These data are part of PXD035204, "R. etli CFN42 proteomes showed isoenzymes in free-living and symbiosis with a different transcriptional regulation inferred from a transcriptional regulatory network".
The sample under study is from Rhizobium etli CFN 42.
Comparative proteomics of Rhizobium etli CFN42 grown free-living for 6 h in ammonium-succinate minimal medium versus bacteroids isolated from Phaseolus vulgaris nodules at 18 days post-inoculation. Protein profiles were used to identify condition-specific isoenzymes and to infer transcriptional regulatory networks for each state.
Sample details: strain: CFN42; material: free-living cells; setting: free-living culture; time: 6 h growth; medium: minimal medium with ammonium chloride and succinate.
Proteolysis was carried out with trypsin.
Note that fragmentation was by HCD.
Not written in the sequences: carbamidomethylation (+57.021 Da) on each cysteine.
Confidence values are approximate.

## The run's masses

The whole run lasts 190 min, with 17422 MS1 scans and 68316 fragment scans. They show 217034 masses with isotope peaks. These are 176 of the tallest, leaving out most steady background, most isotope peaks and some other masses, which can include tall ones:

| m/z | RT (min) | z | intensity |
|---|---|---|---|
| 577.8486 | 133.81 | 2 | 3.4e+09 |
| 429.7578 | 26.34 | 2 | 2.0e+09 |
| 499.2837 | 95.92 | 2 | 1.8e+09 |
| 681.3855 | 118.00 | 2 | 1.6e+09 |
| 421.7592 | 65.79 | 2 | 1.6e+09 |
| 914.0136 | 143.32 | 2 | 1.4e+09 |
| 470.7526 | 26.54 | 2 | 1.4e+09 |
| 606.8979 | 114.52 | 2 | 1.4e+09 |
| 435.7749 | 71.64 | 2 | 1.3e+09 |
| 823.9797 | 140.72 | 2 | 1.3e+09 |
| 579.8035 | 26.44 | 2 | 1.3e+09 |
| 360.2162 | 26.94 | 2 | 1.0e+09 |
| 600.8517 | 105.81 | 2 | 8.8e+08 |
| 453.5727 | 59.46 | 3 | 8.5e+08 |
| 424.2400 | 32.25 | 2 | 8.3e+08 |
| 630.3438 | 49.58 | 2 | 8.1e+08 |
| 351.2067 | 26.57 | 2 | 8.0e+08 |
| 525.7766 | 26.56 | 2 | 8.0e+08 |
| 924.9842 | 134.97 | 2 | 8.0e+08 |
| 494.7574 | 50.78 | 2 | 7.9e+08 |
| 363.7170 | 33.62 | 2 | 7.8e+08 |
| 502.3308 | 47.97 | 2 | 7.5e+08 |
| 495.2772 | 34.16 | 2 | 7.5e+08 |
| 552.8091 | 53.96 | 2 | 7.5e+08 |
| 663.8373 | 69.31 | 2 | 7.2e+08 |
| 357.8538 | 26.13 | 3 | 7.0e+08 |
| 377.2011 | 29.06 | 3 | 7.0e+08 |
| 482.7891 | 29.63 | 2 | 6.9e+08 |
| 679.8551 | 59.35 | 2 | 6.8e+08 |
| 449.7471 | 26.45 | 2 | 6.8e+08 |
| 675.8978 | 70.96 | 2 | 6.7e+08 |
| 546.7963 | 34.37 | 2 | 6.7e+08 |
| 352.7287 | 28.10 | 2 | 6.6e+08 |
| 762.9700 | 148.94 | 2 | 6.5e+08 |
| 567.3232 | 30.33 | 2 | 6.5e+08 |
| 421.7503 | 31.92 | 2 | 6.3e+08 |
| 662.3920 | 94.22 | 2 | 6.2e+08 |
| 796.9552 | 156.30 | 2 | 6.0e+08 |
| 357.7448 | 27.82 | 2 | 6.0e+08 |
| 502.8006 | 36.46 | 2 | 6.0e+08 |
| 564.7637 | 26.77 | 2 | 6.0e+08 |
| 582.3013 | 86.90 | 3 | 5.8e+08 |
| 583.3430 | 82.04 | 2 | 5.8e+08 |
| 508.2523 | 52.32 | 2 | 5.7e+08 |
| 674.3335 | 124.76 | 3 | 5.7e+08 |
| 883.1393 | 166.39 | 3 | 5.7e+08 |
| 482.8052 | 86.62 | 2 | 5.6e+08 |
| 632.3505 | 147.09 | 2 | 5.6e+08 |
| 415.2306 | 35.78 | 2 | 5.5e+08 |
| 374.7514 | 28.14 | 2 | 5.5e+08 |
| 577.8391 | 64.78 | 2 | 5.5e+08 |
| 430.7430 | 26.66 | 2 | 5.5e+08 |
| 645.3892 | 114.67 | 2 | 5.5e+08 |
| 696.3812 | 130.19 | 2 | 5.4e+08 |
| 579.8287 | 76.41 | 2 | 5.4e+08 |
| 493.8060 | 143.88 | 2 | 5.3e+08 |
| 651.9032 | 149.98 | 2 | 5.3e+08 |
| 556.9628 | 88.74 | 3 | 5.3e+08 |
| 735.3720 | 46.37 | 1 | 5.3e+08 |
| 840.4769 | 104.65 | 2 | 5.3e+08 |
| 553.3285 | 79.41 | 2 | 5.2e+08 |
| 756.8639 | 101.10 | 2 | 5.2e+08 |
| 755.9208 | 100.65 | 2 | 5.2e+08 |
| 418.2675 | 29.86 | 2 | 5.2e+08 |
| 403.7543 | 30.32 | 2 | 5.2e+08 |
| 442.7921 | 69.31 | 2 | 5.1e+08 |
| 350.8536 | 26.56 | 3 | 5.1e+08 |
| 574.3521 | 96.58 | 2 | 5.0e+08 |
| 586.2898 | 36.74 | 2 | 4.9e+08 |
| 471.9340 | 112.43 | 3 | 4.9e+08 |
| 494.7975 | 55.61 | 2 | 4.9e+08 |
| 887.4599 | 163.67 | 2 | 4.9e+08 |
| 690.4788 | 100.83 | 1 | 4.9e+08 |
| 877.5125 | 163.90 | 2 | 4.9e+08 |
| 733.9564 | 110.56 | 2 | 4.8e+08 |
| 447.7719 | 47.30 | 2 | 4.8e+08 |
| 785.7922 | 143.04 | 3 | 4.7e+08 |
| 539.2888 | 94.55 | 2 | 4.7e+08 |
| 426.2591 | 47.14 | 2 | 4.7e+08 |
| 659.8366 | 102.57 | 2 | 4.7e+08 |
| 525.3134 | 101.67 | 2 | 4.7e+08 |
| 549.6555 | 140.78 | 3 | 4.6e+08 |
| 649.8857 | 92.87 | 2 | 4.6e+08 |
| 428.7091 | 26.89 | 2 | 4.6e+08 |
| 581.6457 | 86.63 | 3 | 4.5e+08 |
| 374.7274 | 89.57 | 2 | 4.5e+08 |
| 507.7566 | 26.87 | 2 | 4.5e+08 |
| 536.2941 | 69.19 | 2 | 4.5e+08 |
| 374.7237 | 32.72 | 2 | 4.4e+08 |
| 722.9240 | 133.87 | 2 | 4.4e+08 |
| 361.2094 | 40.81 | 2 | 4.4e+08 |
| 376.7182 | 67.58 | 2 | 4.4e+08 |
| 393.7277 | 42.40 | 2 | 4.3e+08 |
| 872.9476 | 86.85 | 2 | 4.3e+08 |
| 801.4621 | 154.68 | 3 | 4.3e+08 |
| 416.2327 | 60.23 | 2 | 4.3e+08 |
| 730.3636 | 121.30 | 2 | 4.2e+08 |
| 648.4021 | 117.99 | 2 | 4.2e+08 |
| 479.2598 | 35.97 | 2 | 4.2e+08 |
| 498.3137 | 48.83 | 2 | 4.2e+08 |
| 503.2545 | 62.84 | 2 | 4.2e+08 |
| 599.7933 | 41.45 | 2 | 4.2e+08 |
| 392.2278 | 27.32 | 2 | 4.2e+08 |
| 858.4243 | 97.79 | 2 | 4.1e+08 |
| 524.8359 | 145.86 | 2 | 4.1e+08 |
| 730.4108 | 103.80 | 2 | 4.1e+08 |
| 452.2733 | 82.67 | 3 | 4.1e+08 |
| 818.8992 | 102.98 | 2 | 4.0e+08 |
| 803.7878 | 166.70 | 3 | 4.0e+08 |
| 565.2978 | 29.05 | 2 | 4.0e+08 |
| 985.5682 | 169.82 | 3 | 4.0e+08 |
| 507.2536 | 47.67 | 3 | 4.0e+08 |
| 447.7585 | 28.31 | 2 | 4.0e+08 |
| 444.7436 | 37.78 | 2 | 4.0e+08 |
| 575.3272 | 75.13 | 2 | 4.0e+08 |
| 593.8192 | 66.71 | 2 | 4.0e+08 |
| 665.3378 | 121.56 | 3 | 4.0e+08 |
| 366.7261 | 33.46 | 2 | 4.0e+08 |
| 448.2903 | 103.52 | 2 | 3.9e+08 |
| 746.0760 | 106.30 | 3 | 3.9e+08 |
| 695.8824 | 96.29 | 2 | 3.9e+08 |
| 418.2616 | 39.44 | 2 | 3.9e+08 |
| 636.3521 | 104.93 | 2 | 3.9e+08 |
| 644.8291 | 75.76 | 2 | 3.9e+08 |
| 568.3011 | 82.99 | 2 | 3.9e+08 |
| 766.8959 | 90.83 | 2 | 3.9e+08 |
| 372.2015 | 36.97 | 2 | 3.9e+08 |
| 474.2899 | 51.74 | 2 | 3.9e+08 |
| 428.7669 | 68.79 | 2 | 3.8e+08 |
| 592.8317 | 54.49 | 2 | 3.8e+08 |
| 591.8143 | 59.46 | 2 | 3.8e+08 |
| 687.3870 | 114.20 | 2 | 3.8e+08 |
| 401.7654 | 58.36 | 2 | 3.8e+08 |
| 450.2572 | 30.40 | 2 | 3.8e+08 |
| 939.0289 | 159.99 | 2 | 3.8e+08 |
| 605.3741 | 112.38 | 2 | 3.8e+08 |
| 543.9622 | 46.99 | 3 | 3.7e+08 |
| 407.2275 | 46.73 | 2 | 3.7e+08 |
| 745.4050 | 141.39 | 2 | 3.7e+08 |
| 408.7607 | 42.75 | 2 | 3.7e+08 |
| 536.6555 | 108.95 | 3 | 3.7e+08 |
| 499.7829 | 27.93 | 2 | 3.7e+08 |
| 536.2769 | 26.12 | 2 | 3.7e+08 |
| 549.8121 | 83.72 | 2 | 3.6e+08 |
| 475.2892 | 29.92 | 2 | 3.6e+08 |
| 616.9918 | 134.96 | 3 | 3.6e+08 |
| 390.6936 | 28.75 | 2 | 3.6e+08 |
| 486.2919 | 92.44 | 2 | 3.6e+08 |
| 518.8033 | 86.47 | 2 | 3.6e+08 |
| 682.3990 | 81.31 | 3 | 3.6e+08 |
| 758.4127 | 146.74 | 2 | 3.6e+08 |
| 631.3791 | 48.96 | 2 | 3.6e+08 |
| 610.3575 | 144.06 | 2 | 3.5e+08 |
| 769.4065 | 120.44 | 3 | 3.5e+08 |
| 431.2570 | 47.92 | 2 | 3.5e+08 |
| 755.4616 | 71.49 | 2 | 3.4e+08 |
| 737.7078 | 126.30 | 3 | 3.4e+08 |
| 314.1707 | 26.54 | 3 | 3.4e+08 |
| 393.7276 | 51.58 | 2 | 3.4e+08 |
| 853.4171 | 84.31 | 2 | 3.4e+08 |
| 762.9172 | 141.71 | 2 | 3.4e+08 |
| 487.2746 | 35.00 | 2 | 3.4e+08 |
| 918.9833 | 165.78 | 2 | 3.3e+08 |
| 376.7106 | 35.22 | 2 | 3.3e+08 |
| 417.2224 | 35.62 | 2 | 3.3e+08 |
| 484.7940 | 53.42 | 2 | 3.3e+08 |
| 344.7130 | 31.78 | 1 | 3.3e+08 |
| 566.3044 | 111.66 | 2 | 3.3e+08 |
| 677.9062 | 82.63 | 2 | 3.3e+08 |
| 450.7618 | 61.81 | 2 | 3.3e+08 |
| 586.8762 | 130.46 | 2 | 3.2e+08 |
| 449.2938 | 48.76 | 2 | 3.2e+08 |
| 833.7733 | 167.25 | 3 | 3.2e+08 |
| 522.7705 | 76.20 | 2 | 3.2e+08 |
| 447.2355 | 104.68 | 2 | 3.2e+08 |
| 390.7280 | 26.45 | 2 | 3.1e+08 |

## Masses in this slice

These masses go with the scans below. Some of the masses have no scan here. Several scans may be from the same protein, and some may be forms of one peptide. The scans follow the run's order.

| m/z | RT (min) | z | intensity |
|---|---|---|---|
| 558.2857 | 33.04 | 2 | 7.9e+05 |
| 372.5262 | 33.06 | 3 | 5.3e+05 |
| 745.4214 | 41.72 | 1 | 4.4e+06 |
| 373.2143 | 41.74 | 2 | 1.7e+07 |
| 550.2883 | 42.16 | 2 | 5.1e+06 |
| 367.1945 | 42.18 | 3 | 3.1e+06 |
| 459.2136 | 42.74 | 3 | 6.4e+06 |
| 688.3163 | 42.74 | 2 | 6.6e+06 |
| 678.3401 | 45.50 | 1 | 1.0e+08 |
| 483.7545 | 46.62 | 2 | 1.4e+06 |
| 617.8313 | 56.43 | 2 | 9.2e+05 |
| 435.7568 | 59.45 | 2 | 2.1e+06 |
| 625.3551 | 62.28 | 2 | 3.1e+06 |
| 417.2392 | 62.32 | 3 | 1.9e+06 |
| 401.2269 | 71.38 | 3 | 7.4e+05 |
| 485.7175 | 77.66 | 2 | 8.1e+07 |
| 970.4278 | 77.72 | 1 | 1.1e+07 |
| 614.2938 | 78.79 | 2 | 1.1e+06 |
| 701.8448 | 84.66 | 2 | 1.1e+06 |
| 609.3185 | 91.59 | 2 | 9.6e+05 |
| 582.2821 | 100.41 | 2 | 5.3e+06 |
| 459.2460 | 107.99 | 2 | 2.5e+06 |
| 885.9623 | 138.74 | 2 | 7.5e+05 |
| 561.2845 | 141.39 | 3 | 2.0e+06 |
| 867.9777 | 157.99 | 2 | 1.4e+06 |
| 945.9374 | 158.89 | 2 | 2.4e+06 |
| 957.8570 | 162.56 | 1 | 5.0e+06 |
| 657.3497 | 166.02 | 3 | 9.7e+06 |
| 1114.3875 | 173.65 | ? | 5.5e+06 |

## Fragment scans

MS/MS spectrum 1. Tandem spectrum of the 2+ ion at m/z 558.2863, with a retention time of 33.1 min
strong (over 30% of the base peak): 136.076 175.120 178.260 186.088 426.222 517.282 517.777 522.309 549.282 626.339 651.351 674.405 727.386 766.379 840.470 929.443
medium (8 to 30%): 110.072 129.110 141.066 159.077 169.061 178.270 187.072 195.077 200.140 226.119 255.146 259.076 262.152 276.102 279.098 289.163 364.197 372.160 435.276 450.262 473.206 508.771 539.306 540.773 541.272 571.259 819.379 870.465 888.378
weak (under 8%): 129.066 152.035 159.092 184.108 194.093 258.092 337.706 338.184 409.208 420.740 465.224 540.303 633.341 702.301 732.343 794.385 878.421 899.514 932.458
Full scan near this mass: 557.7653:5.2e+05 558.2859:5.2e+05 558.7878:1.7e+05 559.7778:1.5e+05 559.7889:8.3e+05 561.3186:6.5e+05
Best candidate: QM[Oxidation]LTSLHNR (very strong, 99%)
From: Probable transcriptional regulator protein, GntR family (RHE_PD00082, Q8KL11)
Fragment matches: 110.07: imm H, 175.12: y1, 258.09: b2-H2O, 259.08: b2-NH3, 276.10: b2, 289.16: y2, 338.18: internal SLH, 364.20: y6++, 372.16: b3-NH3, 420.74: y7++, 426.22: y3, 473.21: b4-NH3, 539.31: y4, 549.28: precursor-H2O++, 626.34: y5, 727.39: y6, 840.47: y7

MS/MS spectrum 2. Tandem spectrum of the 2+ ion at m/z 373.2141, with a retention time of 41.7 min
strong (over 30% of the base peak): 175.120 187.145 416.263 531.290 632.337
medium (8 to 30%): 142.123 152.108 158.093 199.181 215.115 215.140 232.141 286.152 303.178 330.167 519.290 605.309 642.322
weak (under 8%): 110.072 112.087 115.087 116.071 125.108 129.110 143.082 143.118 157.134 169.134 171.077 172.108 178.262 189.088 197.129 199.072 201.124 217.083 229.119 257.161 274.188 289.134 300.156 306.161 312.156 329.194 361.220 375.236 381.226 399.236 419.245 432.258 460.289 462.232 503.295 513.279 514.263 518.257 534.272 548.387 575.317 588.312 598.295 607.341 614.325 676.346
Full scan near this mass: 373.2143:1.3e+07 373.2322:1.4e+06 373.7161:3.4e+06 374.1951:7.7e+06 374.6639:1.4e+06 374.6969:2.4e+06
Best candidate: LTDLAGR (strong, 90%)
Fragment matches: 112.09: imm R-NH3, 158.09: y1-NH3, 175.12: y1, 187.15: a2, 189.09: internal TD-CO, 197.13: b2-H2O, 199.07: internal TD-H2O, 201.12: internal DL-CO, 215.12: y2-NH3, 215.14: b2, 217.08: internal TD, 229.12: internal DL, 232.14: y2, 286.15: y3-NH3, 300.16: internal DLA, 303.18: y3, 312.16: b3-H2O, 330.17: b3, 399.24: y4-NH3, 416.26: y4, 513.28: y5-H2O, 514.26: y5-NH3, 531.29: y5, 614.33: y6-H2O, 632.34: y6

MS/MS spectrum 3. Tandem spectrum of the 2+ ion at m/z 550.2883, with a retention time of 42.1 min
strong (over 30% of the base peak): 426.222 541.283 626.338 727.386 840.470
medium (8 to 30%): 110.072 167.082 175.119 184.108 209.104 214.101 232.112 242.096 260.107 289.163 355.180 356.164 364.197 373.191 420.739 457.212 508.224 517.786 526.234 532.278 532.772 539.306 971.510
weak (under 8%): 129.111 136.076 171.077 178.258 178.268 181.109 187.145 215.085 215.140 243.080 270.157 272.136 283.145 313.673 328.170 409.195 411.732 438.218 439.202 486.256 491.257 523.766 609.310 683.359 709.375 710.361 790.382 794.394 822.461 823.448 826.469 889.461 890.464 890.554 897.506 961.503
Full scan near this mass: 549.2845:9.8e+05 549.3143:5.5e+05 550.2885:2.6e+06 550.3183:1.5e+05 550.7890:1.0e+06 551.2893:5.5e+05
Against scan 1, this peptide measures about 16.00 Da lighter. Shared peaks include scan 1's y2, y3, y4, y5, y6, y6++, y7 and y7++. Shifted by that mass: scan 1's b2 to 260.11.
Best candidate: QMLTSLHNR (very strong, 99%)
From: Probable transcriptional regulator protein, GntR family (RHE_PD00082, Q8KL11)
Fragment matches: 110.07: imm H, 175.12: y1, 187.15: internal LT-CO, 215.14: internal LT, 232.11: a2, 242.10: b2-H2O, 243.08: b2-NH3, 260.11: b2, 270.16: y4++, 272.14: y2-NH3, 289.16: y2, 313.67: y5++, 355.18: b3-H2O, 356.16: b3-NH3, 364.20: y6++, 373.19: b3, 409.20: y3-NH3, 411.73: y7-H2O++, 420.74: y7++, 426.22: y3, 457.21: b4-NH3, 486.26: y8++, 539.31: y4, 541.28: precursor-H2O++, 609.31: y5-NH3, 626.34: y5, 709.38: y6-H2O, 710.36: y6-NH3, 727.39: y6, 794.39: b7-NH3, 822.46: y7-H2O, 823.45: y7-NH3, 840.47: y7, 971.51: y8

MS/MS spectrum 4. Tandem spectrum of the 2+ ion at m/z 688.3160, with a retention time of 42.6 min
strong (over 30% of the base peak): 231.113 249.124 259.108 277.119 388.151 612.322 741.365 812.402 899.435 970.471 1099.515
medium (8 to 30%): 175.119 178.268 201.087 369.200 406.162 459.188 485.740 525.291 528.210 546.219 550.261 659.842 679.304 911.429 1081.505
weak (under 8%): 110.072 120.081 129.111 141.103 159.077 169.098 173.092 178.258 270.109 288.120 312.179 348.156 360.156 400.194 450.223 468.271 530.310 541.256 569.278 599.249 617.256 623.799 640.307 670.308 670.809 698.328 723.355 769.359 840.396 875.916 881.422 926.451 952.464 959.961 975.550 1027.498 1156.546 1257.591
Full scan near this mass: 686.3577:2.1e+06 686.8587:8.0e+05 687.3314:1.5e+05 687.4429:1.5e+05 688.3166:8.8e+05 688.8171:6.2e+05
Best candidate: EFEASAESGVGHR (very strong, 99%)
From: Probable transcriptional regulator protein, GntR family (RHE_PD00082, Q8KL11)
Fragment matches: 110.07: imm H, 120.08: imm F, 159.08: internal AS, 173.09: internal EA-CO, 175.12: y1, 201.09: internal EA, 249.12: a2, 259.11: b2-H2O, 270.11: internal EAS-H2O, 277.12: b2, 288.12: internal EAS, 312.18: y2, 348.16: internal FEA, 369.20: y3, 388.15: b3-H2O, 406.16: b3, 450.22: y9++, 459.19: b4-H2O, 468.27: y4, 485.74: y10++, 525.29: y5, 541.26: y11-H2O++, 546.22: b5-H2O, 550.26: y11++, 612.32: y6, 617.26: b6-H2O, 623.80: y12++, 723.36: y7-H2O, 741.37: y7, 812.40: y8, 881.42: y9-H2O, 899.44: y9, 952.46: y10-H2O, 970.47: y10, 1081.51: y11-H2O, 1099.52: y11

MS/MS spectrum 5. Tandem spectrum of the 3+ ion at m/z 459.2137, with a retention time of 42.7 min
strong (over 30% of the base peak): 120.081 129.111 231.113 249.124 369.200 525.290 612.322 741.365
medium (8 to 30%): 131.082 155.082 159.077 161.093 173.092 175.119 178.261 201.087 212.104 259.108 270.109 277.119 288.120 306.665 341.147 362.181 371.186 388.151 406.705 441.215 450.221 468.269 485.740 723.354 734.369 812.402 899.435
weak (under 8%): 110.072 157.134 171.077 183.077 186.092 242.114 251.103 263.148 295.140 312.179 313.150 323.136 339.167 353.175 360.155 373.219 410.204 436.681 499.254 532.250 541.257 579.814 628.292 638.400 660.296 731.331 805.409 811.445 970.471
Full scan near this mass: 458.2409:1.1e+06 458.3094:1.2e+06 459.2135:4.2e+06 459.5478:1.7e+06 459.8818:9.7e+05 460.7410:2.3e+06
Same neutral mass as scan 4, in a different charge state and at about the same time. The peaks in common include that scan's y5, y6, y7, y8, y9, y9++, y10 and y10++.
Best candidate: EFEASAESGVGHR (very strong, 99%)
From: Probable transcriptional regulator protein, GntR family (RHE_PD00082, Q8KL11)
Fragment matches: 110.07: imm H, 120.08: imm F, 131.08: internal AS-CO, 159.08: internal AS, 173.09: internal EA-CO, 175.12: y1, 183.08: internal EA-H2O, 201.09: internal EA, 249.12: a2, 259.11: b2-H2O, 263.15: y5++, 270.11: internal EAS-H2O, 277.12: b2, 288.12: internal EAS, 306.67: y6++, 312.18: y2, 362.18: y7-H2O++, 369.20: y3, 371.19: y7++, 388.15: b3-H2O, 406.71: y8++, 441.22: y9-H2O++, 450.22: y9++, 468.27: y4, 485.74: y10++, 525.29: y5, 541.26: y11-H2O++, 612.32: y6, 723.35: y7-H2O, 741.37: y7, 812.40: y8, 899.44: y9, 970.47: y10

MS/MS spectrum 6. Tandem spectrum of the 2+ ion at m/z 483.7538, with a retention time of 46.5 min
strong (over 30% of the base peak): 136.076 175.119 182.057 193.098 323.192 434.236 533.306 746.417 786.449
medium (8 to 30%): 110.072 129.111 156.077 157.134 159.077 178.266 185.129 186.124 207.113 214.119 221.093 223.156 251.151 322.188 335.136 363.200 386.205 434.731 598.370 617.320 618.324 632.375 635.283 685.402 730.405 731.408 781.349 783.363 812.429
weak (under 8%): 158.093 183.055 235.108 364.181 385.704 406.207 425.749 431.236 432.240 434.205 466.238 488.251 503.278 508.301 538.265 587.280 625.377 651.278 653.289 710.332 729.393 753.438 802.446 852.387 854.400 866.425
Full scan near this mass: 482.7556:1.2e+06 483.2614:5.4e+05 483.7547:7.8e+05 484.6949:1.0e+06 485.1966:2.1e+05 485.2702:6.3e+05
Best candidate: GYNVVATSR (very strong, 99%)
From: Probable oxidoreductase protein (RHE_CH02692, Q2K6S3)
Fragment matches: 136.08: imm Y, 158.09: y1-NH3, 175.12: y1, 193.10: a2, 221.09: b2, 335.14: b3, 363.20: y3, 406.21: a4, 434.21: b4, 434.24: y4, 533.31: y5, 587.28: b6-NH3, 632.38: y6, 729.39: y7-NH3, 746.42: y7

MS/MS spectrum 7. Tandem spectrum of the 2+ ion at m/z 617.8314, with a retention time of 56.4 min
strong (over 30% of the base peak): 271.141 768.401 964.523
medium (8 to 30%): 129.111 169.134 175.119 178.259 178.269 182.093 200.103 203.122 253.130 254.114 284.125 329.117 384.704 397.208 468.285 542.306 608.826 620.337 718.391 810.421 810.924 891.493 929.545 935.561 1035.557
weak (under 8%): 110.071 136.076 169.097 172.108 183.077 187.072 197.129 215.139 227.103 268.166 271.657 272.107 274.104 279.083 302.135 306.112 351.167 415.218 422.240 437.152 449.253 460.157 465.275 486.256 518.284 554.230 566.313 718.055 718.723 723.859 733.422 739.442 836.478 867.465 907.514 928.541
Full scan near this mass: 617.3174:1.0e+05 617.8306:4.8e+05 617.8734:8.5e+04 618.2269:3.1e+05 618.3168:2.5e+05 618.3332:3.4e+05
Best candidate: QAAPVPEPAAAGR (very strong, 99%)
From: Hypothetical conserved protein (RHE_PE00170, Q2K0G3)
Fragment matches: 169.10: internal AP, 169.13: internal PV-CO, 172.11: a2, 175.12: y1, 182.09: b2-H2O, 183.08: b2-NH3, 197.13: internal PV, 200.10: b2, 227.10: internal PE, 253.13: b3-H2O, 254.11: b3-NH3, 268.17: internal APV, 271.14: b3, 271.66: y6++, 351.17: b4-NH3, 384.70: y8++, 449.25: b5-H2O, 518.28: y11++, 542.31: y6, 608.83: precursor-H2O++, 768.40: y8, 867.47: y9, 964.52: y10, 1035.56: y11

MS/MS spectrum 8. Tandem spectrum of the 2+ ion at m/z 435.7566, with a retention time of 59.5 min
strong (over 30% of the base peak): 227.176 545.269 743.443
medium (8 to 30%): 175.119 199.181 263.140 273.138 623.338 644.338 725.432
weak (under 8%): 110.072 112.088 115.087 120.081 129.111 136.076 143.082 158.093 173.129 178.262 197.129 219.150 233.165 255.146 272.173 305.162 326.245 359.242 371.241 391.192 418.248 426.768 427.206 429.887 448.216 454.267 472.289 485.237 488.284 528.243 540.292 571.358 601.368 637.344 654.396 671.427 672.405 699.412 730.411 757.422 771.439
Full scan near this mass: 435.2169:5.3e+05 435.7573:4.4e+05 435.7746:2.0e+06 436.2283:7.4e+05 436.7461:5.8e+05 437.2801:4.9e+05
Best candidate: ILVPGSER (very strong, 99%)
From: Elongation factor G (fusA1, Q2KBB2)
Fragment matches: 112.09: imm R-NH3, 158.09: y1-NH3, 175.12: y1, 197.13: internal VP, 199.18: a2, 227.18: b2, 273.14: y5++, 326.25: b3, 391.19: y3, 448.22: y4, 528.24: y5-NH3, 545.27: y5, 644.34: y6, 757.42: y7

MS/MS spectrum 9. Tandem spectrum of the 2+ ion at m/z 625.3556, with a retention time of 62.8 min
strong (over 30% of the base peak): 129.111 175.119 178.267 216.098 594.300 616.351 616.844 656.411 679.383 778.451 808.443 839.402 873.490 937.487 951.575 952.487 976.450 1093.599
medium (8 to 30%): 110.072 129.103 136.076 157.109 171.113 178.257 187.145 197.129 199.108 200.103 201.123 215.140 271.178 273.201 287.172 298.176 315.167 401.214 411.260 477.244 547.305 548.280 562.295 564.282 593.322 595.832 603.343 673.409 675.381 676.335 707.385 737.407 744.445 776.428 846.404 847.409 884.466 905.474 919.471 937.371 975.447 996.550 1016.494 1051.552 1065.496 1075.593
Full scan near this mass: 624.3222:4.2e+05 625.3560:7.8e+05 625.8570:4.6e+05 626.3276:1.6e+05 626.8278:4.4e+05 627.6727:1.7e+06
Best candidate: RPPQDIPTIGR (very strong, 99%)
From: Glyoxalase protein (RHE_CH01178, Q2KB03)
Fragment matches: 157.11: y1-H2O, 175.12: y1, 547.31: y10++, 594.30: b5, 616.35: precursor-H2O++, 616.84: precursor-NH3++, 656.41: y6, 707.39: b6, 996.55: y9, 1075.59: b10, 1093.60: y10

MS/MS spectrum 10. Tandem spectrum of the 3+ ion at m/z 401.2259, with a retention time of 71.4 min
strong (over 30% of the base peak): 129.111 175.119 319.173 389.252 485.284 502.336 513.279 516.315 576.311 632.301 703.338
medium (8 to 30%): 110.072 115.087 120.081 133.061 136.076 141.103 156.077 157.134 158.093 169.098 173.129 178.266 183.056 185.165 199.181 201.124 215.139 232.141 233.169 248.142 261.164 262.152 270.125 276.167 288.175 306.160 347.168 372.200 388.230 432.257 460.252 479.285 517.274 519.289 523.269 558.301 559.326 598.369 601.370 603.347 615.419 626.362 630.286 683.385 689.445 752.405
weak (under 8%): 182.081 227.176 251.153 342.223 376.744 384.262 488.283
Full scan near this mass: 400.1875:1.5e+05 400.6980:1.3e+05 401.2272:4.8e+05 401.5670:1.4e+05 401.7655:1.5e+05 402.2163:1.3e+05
Best candidate: RDGALLGSLSGR (very strong, 99%)
From: Homoserine kinase (thrB, Q2KBL3)
Fragment matches: 156.08: b3-H2O++, 158.09: y1-NH3, 175.12: y1, 232.14: y2, 319.17: y3, 432.26: y4, 485.28: a5, 513.28: b5, 519.29: y5, 558.30: y6-H2O, 576.31: y6, 598.37: a6, 626.36: b6, 683.39: b7, 752.41: b8-H2O

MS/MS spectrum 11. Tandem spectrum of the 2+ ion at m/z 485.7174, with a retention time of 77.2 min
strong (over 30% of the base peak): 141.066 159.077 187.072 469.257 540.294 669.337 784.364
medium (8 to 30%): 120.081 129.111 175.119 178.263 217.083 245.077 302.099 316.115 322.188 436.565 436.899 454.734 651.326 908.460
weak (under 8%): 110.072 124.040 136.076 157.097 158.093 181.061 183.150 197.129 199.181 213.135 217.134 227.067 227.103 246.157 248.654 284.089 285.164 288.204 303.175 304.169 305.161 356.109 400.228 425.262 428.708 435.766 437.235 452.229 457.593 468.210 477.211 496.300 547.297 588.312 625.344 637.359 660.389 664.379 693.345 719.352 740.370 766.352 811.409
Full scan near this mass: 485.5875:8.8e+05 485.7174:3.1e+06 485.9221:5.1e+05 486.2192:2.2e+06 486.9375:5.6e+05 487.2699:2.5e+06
Best candidate: GEDEAFFR (very strong, 99%)
From: Alpha-glucoside ABC transporter, substrate-binding protein (aglE, Q2KCC4)
Fragment matches: 120.08: imm F, 158.09: y1-NH3, 159.08: a2, 175.12: y1, 187.07: b2, 217.08: internal ED-CO, 227.07: internal ED-H2O, 245.08: internal ED, 284.09: b3-H2O, 302.10: b3, 305.16: y2-NH3, 316.12: internal DEA, 322.19: y2, 452.23: y3-NH3, 469.26: y3, 540.29: y4, 651.33: y5-H2O, 669.34: y5, 766.35: y6-H2O, 784.36: y6

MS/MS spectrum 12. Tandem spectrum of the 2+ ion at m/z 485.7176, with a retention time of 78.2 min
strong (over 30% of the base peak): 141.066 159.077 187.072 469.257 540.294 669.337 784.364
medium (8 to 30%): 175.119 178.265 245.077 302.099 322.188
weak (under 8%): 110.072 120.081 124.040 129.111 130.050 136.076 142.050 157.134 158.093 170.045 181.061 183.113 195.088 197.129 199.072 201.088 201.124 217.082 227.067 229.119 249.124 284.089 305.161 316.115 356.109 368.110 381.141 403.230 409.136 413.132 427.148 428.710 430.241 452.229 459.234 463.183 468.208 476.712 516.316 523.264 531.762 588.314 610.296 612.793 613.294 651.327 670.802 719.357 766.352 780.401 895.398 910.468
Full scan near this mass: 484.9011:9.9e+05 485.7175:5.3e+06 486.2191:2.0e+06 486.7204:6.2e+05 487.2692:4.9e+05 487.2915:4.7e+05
Same precursor as scan 11. Shared peaks include scan 11's b2, b3, y1, y2, y3, y4, y5 and y6.
Best candidate: GEDEAFFR (very strong, 99%)
From: Alpha-glucoside ABC transporter, substrate-binding protein (aglE, Q2KCC4)
Fragment matches: 120.08: imm F, 158.09: y1-NH3, 159.08: a2, 175.12: y1, 187.07: b2, 201.09: internal EA, 217.08: internal ED-CO, 227.07: internal ED-H2O, 245.08: internal ED, 284.09: b3-H2O, 302.10: b3, 305.16: y2-NH3, 316.12: internal DEA, 322.19: y2, 413.13: b4-H2O, 452.23: y3-NH3, 463.18: internal DEAF, 469.26: y3, 476.71: precursor-H2O++, 523.26: y4-NH3, 540.29: y4, 651.33: y5-H2O, 669.34: y5, 766.35: y6-H2O, 784.36: y6, 895.40: y7-H2O

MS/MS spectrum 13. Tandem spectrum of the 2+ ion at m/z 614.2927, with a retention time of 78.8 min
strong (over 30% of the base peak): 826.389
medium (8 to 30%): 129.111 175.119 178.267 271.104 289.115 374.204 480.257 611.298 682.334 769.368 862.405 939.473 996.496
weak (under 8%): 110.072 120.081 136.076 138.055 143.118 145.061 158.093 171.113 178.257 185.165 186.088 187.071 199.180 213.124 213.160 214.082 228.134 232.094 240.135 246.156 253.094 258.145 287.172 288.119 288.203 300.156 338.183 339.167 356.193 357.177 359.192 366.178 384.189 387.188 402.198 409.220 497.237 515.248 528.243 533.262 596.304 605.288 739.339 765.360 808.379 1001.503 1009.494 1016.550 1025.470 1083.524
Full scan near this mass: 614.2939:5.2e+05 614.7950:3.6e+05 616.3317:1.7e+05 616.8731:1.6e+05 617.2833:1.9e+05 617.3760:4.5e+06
Best candidate: SGSGLGSAMAAYR (very strong, 99%)
From: Bcr/CflA family efflux transporter (RHE_PE00015, Q2K008)
Fragment matches: 136.08: imm Y, 143.12: internal GL-CO, 145.06: b2, 158.09: y1-NH3, 171.11: internal GL, 175.12: y1, 214.08: b3-H2O, 228.13: internal GLG, 232.09: b3, 240.14: internal SGL-H2O, 258.15: internal SGL, 271.10: b4-H2O, 289.12: b4, 338.18: y2, 374.20: a5, 384.19: b5-H2O, 402.20: b5, 409.22: y3, 480.26: y4, 528.24: b7-H2O, 533.26: y11-H2O++, 605.29: precursor-H2O++, 611.30: y5, 682.33: y6, 769.37: y7, 808.38: y8-H2O, 826.39: y8, 939.47: y9, 996.50: y10, 1083.52: y11

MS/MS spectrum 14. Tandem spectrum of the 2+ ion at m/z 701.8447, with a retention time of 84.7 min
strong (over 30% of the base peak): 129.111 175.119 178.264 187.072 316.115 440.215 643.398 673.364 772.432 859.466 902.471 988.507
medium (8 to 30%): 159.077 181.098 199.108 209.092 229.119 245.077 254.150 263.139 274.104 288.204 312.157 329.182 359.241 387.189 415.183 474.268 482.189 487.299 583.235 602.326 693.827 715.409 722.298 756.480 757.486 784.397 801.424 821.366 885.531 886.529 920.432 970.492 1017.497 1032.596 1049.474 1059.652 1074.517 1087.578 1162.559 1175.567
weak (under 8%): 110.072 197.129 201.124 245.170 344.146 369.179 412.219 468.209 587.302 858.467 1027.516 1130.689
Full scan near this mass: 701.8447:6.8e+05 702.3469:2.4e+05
Best candidate: ADEVESGLQGEIR (very strong, 99%)
From: Homoserine kinase (thrB, Q2KBL3)
Fragment matches: 159.08: a2, 175.12: y1, 187.07: b2, 201.12: internal EV-CO, 229.12: internal EV, 245.08: internal DE, 274.10: internal ESG, 288.20: y2, 316.12: b3, 344.15: internal DEV, 387.19: a4, 415.18: b4, 474.27: y4, 602.33: y5, 715.41: y6, 772.43: y7, 859.47: y8, 970.49: y9-H2O, 988.51: y9, 1087.58: y10

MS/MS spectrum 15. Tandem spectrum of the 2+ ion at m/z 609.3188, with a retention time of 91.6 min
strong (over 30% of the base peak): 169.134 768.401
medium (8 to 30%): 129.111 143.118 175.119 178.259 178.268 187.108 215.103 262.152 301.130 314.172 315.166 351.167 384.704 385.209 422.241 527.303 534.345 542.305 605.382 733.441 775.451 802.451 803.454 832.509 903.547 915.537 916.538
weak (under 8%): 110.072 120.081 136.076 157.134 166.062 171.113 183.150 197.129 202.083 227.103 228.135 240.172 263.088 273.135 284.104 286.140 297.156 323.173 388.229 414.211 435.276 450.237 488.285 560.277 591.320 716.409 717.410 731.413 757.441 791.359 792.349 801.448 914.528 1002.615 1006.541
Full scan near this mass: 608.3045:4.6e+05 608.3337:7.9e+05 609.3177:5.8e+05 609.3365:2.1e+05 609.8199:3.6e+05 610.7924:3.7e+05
Relative to scan 7, the neutral mass is about 17.03 Da lighter. Shared peaks include that scan's y1, y6, y8 and y8++.
Best candidate: [Gln->pyro-Glu]-QAAPVPEPAAAGR (strong, 90%)
From: Hypothetical conserved protein (RHE_PE00170, Q2K0G3)
Fragment matches: 175.12: y1, 323.17: a4, 351.17: b4, 384.70: y8++, 422.24: a5, 450.24: b5, 542.31: y6, 768.40: y8

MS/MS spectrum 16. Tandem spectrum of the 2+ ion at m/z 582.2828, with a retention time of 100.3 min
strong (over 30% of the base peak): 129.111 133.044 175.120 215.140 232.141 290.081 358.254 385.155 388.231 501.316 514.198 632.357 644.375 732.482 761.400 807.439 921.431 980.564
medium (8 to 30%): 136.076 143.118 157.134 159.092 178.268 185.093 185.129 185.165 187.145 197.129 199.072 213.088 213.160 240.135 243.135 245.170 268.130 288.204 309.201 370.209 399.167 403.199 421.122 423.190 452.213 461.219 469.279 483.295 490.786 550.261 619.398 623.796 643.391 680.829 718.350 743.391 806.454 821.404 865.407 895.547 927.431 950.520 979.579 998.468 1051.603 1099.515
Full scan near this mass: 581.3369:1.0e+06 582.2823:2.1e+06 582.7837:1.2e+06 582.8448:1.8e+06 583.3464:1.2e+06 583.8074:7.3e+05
Best candidate: ELCEMIGVGR (very strong, 99%)
From: Probable transcriptional regulator protein, GntR family (RHE_PD00082, Q8KL11)
Fragment matches: 133.04: imm C(cam), 175.12: y1, 215.14: a2, 232.14: y2, 243.14: b2, 385.16: b3-H2O, 388.23: y4, 421.12: internal CEM, 452.21: y8-H2O++, 461.22: y8++, 501.32: y5, 514.20: b4-H2O, 632.36: y6, 743.39: y7-H2O, 761.40: y7, 921.43: y8

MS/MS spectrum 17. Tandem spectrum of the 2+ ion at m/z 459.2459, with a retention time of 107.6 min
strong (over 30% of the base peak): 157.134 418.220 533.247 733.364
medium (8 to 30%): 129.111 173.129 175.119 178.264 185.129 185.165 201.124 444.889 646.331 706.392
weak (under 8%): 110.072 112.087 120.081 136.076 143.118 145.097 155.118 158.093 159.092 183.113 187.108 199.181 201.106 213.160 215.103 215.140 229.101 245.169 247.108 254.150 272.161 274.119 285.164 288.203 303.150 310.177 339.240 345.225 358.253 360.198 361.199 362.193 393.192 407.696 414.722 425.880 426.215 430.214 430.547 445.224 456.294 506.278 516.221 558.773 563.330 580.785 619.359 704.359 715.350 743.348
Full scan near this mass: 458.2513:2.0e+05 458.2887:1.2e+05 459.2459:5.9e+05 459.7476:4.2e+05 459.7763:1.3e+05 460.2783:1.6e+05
Best candidate: ALSLDGWR (moderate, 65%) / ALSIDGWR (very weak, 30%)
The I/L forms fit the peaks equally well.
From: Homoserine kinase (thrB, Q2KBL3)
Fragment matches (first sequence): 112.09: imm R-NH3, 157.13: a2, 158.09: y1-NH3, 159.09: imm W, 173.13: internal LS-CO, 175.12: y1, 183.11: internal LS-H2O, 185.13: b2, 201.12: internal LS, 254.15: b3-H2O, 272.16: b3, 361.20: y2, 414.72: y7-H2O++, 418.22: y3, 516.22: y4-NH3, 533.25: y4, 646.33: y5, 715.35: y6-H2O, 733.36: y6

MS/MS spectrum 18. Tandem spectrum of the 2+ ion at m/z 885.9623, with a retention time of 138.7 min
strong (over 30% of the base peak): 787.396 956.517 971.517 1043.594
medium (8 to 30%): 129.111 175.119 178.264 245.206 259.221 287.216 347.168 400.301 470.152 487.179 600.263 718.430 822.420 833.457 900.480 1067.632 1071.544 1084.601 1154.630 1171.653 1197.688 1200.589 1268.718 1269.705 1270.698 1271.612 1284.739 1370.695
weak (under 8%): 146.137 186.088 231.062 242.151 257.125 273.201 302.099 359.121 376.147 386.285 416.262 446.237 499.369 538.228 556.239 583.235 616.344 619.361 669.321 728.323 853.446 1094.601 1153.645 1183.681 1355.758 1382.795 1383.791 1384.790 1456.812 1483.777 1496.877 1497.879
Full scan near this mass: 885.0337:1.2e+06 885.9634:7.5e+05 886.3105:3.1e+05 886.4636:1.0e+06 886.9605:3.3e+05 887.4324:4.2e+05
Best candidate: EGQTSALIAIPESVAER (very strong, 99%)
From: Elongation factor G (fusA1, Q2KBB2)
Fragment matches: 175.12: y1, 556.24: b6-H2O, 669.32: b7-H2O, 787.40: y7, 853.45: b9-H2O, 900.48: y8, 971.52: y9, 1084.60: y10, 1197.69: y11, 1268.72: y12, 1355.76: y13, 1456.81: y14

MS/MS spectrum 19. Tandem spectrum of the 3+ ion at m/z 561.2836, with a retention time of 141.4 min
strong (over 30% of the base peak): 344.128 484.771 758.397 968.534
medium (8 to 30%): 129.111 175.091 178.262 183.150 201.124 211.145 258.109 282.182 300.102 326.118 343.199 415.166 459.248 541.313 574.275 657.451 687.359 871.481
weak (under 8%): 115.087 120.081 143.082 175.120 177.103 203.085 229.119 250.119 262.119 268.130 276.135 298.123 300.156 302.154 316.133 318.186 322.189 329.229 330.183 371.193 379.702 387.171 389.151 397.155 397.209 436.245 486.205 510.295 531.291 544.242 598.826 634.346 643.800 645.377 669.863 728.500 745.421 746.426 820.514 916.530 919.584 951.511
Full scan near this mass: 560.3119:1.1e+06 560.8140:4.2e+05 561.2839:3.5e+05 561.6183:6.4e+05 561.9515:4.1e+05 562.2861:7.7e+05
Best candidate: unassigned

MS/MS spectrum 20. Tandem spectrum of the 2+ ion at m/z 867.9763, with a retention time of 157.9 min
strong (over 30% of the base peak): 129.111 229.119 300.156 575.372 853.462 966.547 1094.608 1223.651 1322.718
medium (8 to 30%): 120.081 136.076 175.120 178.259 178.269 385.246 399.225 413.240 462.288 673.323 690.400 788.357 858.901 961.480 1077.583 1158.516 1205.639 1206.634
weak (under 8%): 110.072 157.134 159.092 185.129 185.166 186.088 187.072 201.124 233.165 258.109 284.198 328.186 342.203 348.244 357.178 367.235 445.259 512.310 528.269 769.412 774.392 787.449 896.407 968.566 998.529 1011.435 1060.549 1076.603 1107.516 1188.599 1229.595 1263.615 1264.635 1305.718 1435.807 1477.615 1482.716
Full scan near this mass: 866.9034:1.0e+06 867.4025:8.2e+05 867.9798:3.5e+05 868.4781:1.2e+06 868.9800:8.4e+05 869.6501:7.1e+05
Best candidate: none found

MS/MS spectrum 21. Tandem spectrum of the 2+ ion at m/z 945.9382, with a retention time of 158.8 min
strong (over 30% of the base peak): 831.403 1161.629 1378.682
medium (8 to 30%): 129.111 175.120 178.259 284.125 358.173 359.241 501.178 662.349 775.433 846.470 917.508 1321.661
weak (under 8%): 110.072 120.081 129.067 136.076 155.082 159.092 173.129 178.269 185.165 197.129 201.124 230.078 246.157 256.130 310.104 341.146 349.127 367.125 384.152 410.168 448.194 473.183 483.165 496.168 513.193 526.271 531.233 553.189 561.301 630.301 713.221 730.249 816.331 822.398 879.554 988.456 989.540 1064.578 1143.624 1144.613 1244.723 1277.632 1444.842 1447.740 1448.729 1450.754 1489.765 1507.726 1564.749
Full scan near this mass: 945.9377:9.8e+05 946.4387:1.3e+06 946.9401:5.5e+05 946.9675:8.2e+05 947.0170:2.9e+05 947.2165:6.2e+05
Best candidate: DNPGEGCPFAALTSDIAR (very strong, 99%)
From: Probable transcriptional regulator protein, TetR family (RHE_CH01763, Q2K9C8)
Fragment matches: 120.08: imm F, 155.08: internal PG, 175.12: y1, 230.08: b2, 246.16: y2, 284.13: internal PGE, 310.10: b3-NH3, 341.15: internal PGEG, 359.24: y3, 367.13: b4-NH3, 384.15: b4, 496.17: b5-NH3, 501.18: internal PGEGC, 513.19: b5, 553.19: b6-NH3, 561.30: y5, 662.35: y6, 713.22: b7-NH3, 730.25: b7, 775.43: y7, 822.40: y16-H2O++, 831.40: y16++, 846.47: y8, 917.51: y9, 1064.58: y10, 1143.62: y11-H2O, 1144.61: y11-NH3, 1161.63: y11, 1321.66: y12, 1378.68: y13, 1507.73: y14, 1564.75: y15

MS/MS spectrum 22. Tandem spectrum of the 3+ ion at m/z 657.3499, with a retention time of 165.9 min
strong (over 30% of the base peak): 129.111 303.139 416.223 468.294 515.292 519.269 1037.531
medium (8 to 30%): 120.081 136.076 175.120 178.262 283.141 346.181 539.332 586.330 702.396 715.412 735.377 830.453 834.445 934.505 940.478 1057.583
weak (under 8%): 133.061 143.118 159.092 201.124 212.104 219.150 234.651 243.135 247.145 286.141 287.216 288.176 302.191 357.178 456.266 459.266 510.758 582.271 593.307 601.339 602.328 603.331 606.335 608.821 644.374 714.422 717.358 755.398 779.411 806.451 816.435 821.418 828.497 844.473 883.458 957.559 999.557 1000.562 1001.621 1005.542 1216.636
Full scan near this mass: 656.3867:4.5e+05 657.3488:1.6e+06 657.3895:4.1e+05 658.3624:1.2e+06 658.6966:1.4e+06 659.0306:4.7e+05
Best candidate: unknown

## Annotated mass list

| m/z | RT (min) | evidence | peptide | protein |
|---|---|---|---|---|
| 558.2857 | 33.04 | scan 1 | QM[Oxidation]LTSLHNR | Probable transcriptional regulator protein, GntR family (Q8KL11) |
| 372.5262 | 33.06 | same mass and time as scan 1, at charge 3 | QM[Oxidation]LTSLHNR | Probable transcriptional regulator protein, GntR family (Q8KL11) |
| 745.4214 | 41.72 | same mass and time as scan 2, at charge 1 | LTDLAGR | - |
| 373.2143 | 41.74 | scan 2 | LTDLAGR | - |
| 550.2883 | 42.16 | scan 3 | QMLTSLHNR | Probable transcriptional regulator protein, GntR family (Q8KL11) |
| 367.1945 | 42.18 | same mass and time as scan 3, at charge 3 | QMLTSLHNR | Probable transcriptional regulator protein, GntR family (Q8KL11) |
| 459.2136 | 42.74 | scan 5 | EFEASAESGVGHR | Probable transcriptional regulator protein, GntR family (Q8KL11) |
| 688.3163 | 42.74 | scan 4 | EFEASAESGVGHR | Probable transcriptional regulator protein, GntR family (Q8KL11) |
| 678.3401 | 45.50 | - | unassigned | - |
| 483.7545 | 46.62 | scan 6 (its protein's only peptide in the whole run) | GYNVVATSR | Probable oxidoreductase protein (Q2K6S3) (rests on one peptide) |
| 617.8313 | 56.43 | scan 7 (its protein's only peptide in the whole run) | QAAPVPEPAAAGR | Hypothetical conserved protein (Q2K0G3) (rests on one peptide) |
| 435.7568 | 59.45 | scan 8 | ILVPGSER | fusA1 |
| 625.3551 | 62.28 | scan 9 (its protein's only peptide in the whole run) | RPPQDIPTIGR | Glyoxalase protein (Q2KB03) (rests on one peptide) |
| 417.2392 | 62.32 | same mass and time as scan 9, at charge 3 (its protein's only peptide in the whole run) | RPPQDIPTIGR | Glyoxalase protein (Q2KB03) (rests on one peptide) |
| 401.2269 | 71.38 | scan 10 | RDGALLGSLSGR | thrB |
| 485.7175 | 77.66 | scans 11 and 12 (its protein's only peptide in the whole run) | GEDEAFFR | aglE (rests on one peptide) |
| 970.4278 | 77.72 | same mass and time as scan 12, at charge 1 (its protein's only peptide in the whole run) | GEDEAFFR | aglE (rests on one peptide) |
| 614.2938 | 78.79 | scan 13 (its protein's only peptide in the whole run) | SGSGLGSAMAAYR | Bcr/CflA family efflux transporter (Q2K008) (rests on one peptide) |
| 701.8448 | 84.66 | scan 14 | ADEVESGLQGEIR | thrB |
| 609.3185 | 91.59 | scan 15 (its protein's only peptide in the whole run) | [Gln->pyro-Glu]-QAAPVPEPAAAGR | Hypothetical conserved protein (Q2K0G3) (rests on one peptide) |
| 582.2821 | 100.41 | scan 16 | ELCEMIGVGR | Probable transcriptional regulator protein, GntR family (Q8KL11) |
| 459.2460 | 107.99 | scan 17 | ALSLDGWR (I or L uncertain) | thrB |
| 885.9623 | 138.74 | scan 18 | EGQTSALIAIPESVAER | fusA1 |
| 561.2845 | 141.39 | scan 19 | unassigned | - |
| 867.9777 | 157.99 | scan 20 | unassigned | - |
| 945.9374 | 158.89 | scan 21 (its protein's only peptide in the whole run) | DNPGEGCPFAALTSDIAR | Probable transcriptional regulator protein, TetR family (Q2K9C8) (rests on one peptide) |
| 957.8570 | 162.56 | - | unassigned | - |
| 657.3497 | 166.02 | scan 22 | unassigned | - |
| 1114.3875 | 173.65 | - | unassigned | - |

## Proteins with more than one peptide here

- Scans 1, 3, 4, 5 and 16: 3 peptides of Probable transcriptional regulator protein, GntR family (RHE_PD00082, Q8KL11). These scans cover residues 100-109, 179-191 and 214-222 of its 284 residues.
- Scans 8 and 18: 2 peptides of Elongation factor G (fusA1, Q2KBB2). These scans cover residues 160-176 and 365-372 of its 653 residues.
- Scans 10, 14 and 17: 3 peptides of Homoserine kinase (thrB, Q2KBL3). These scans cover residues 86-97, 142-149 and 159-171 of its 321 residues.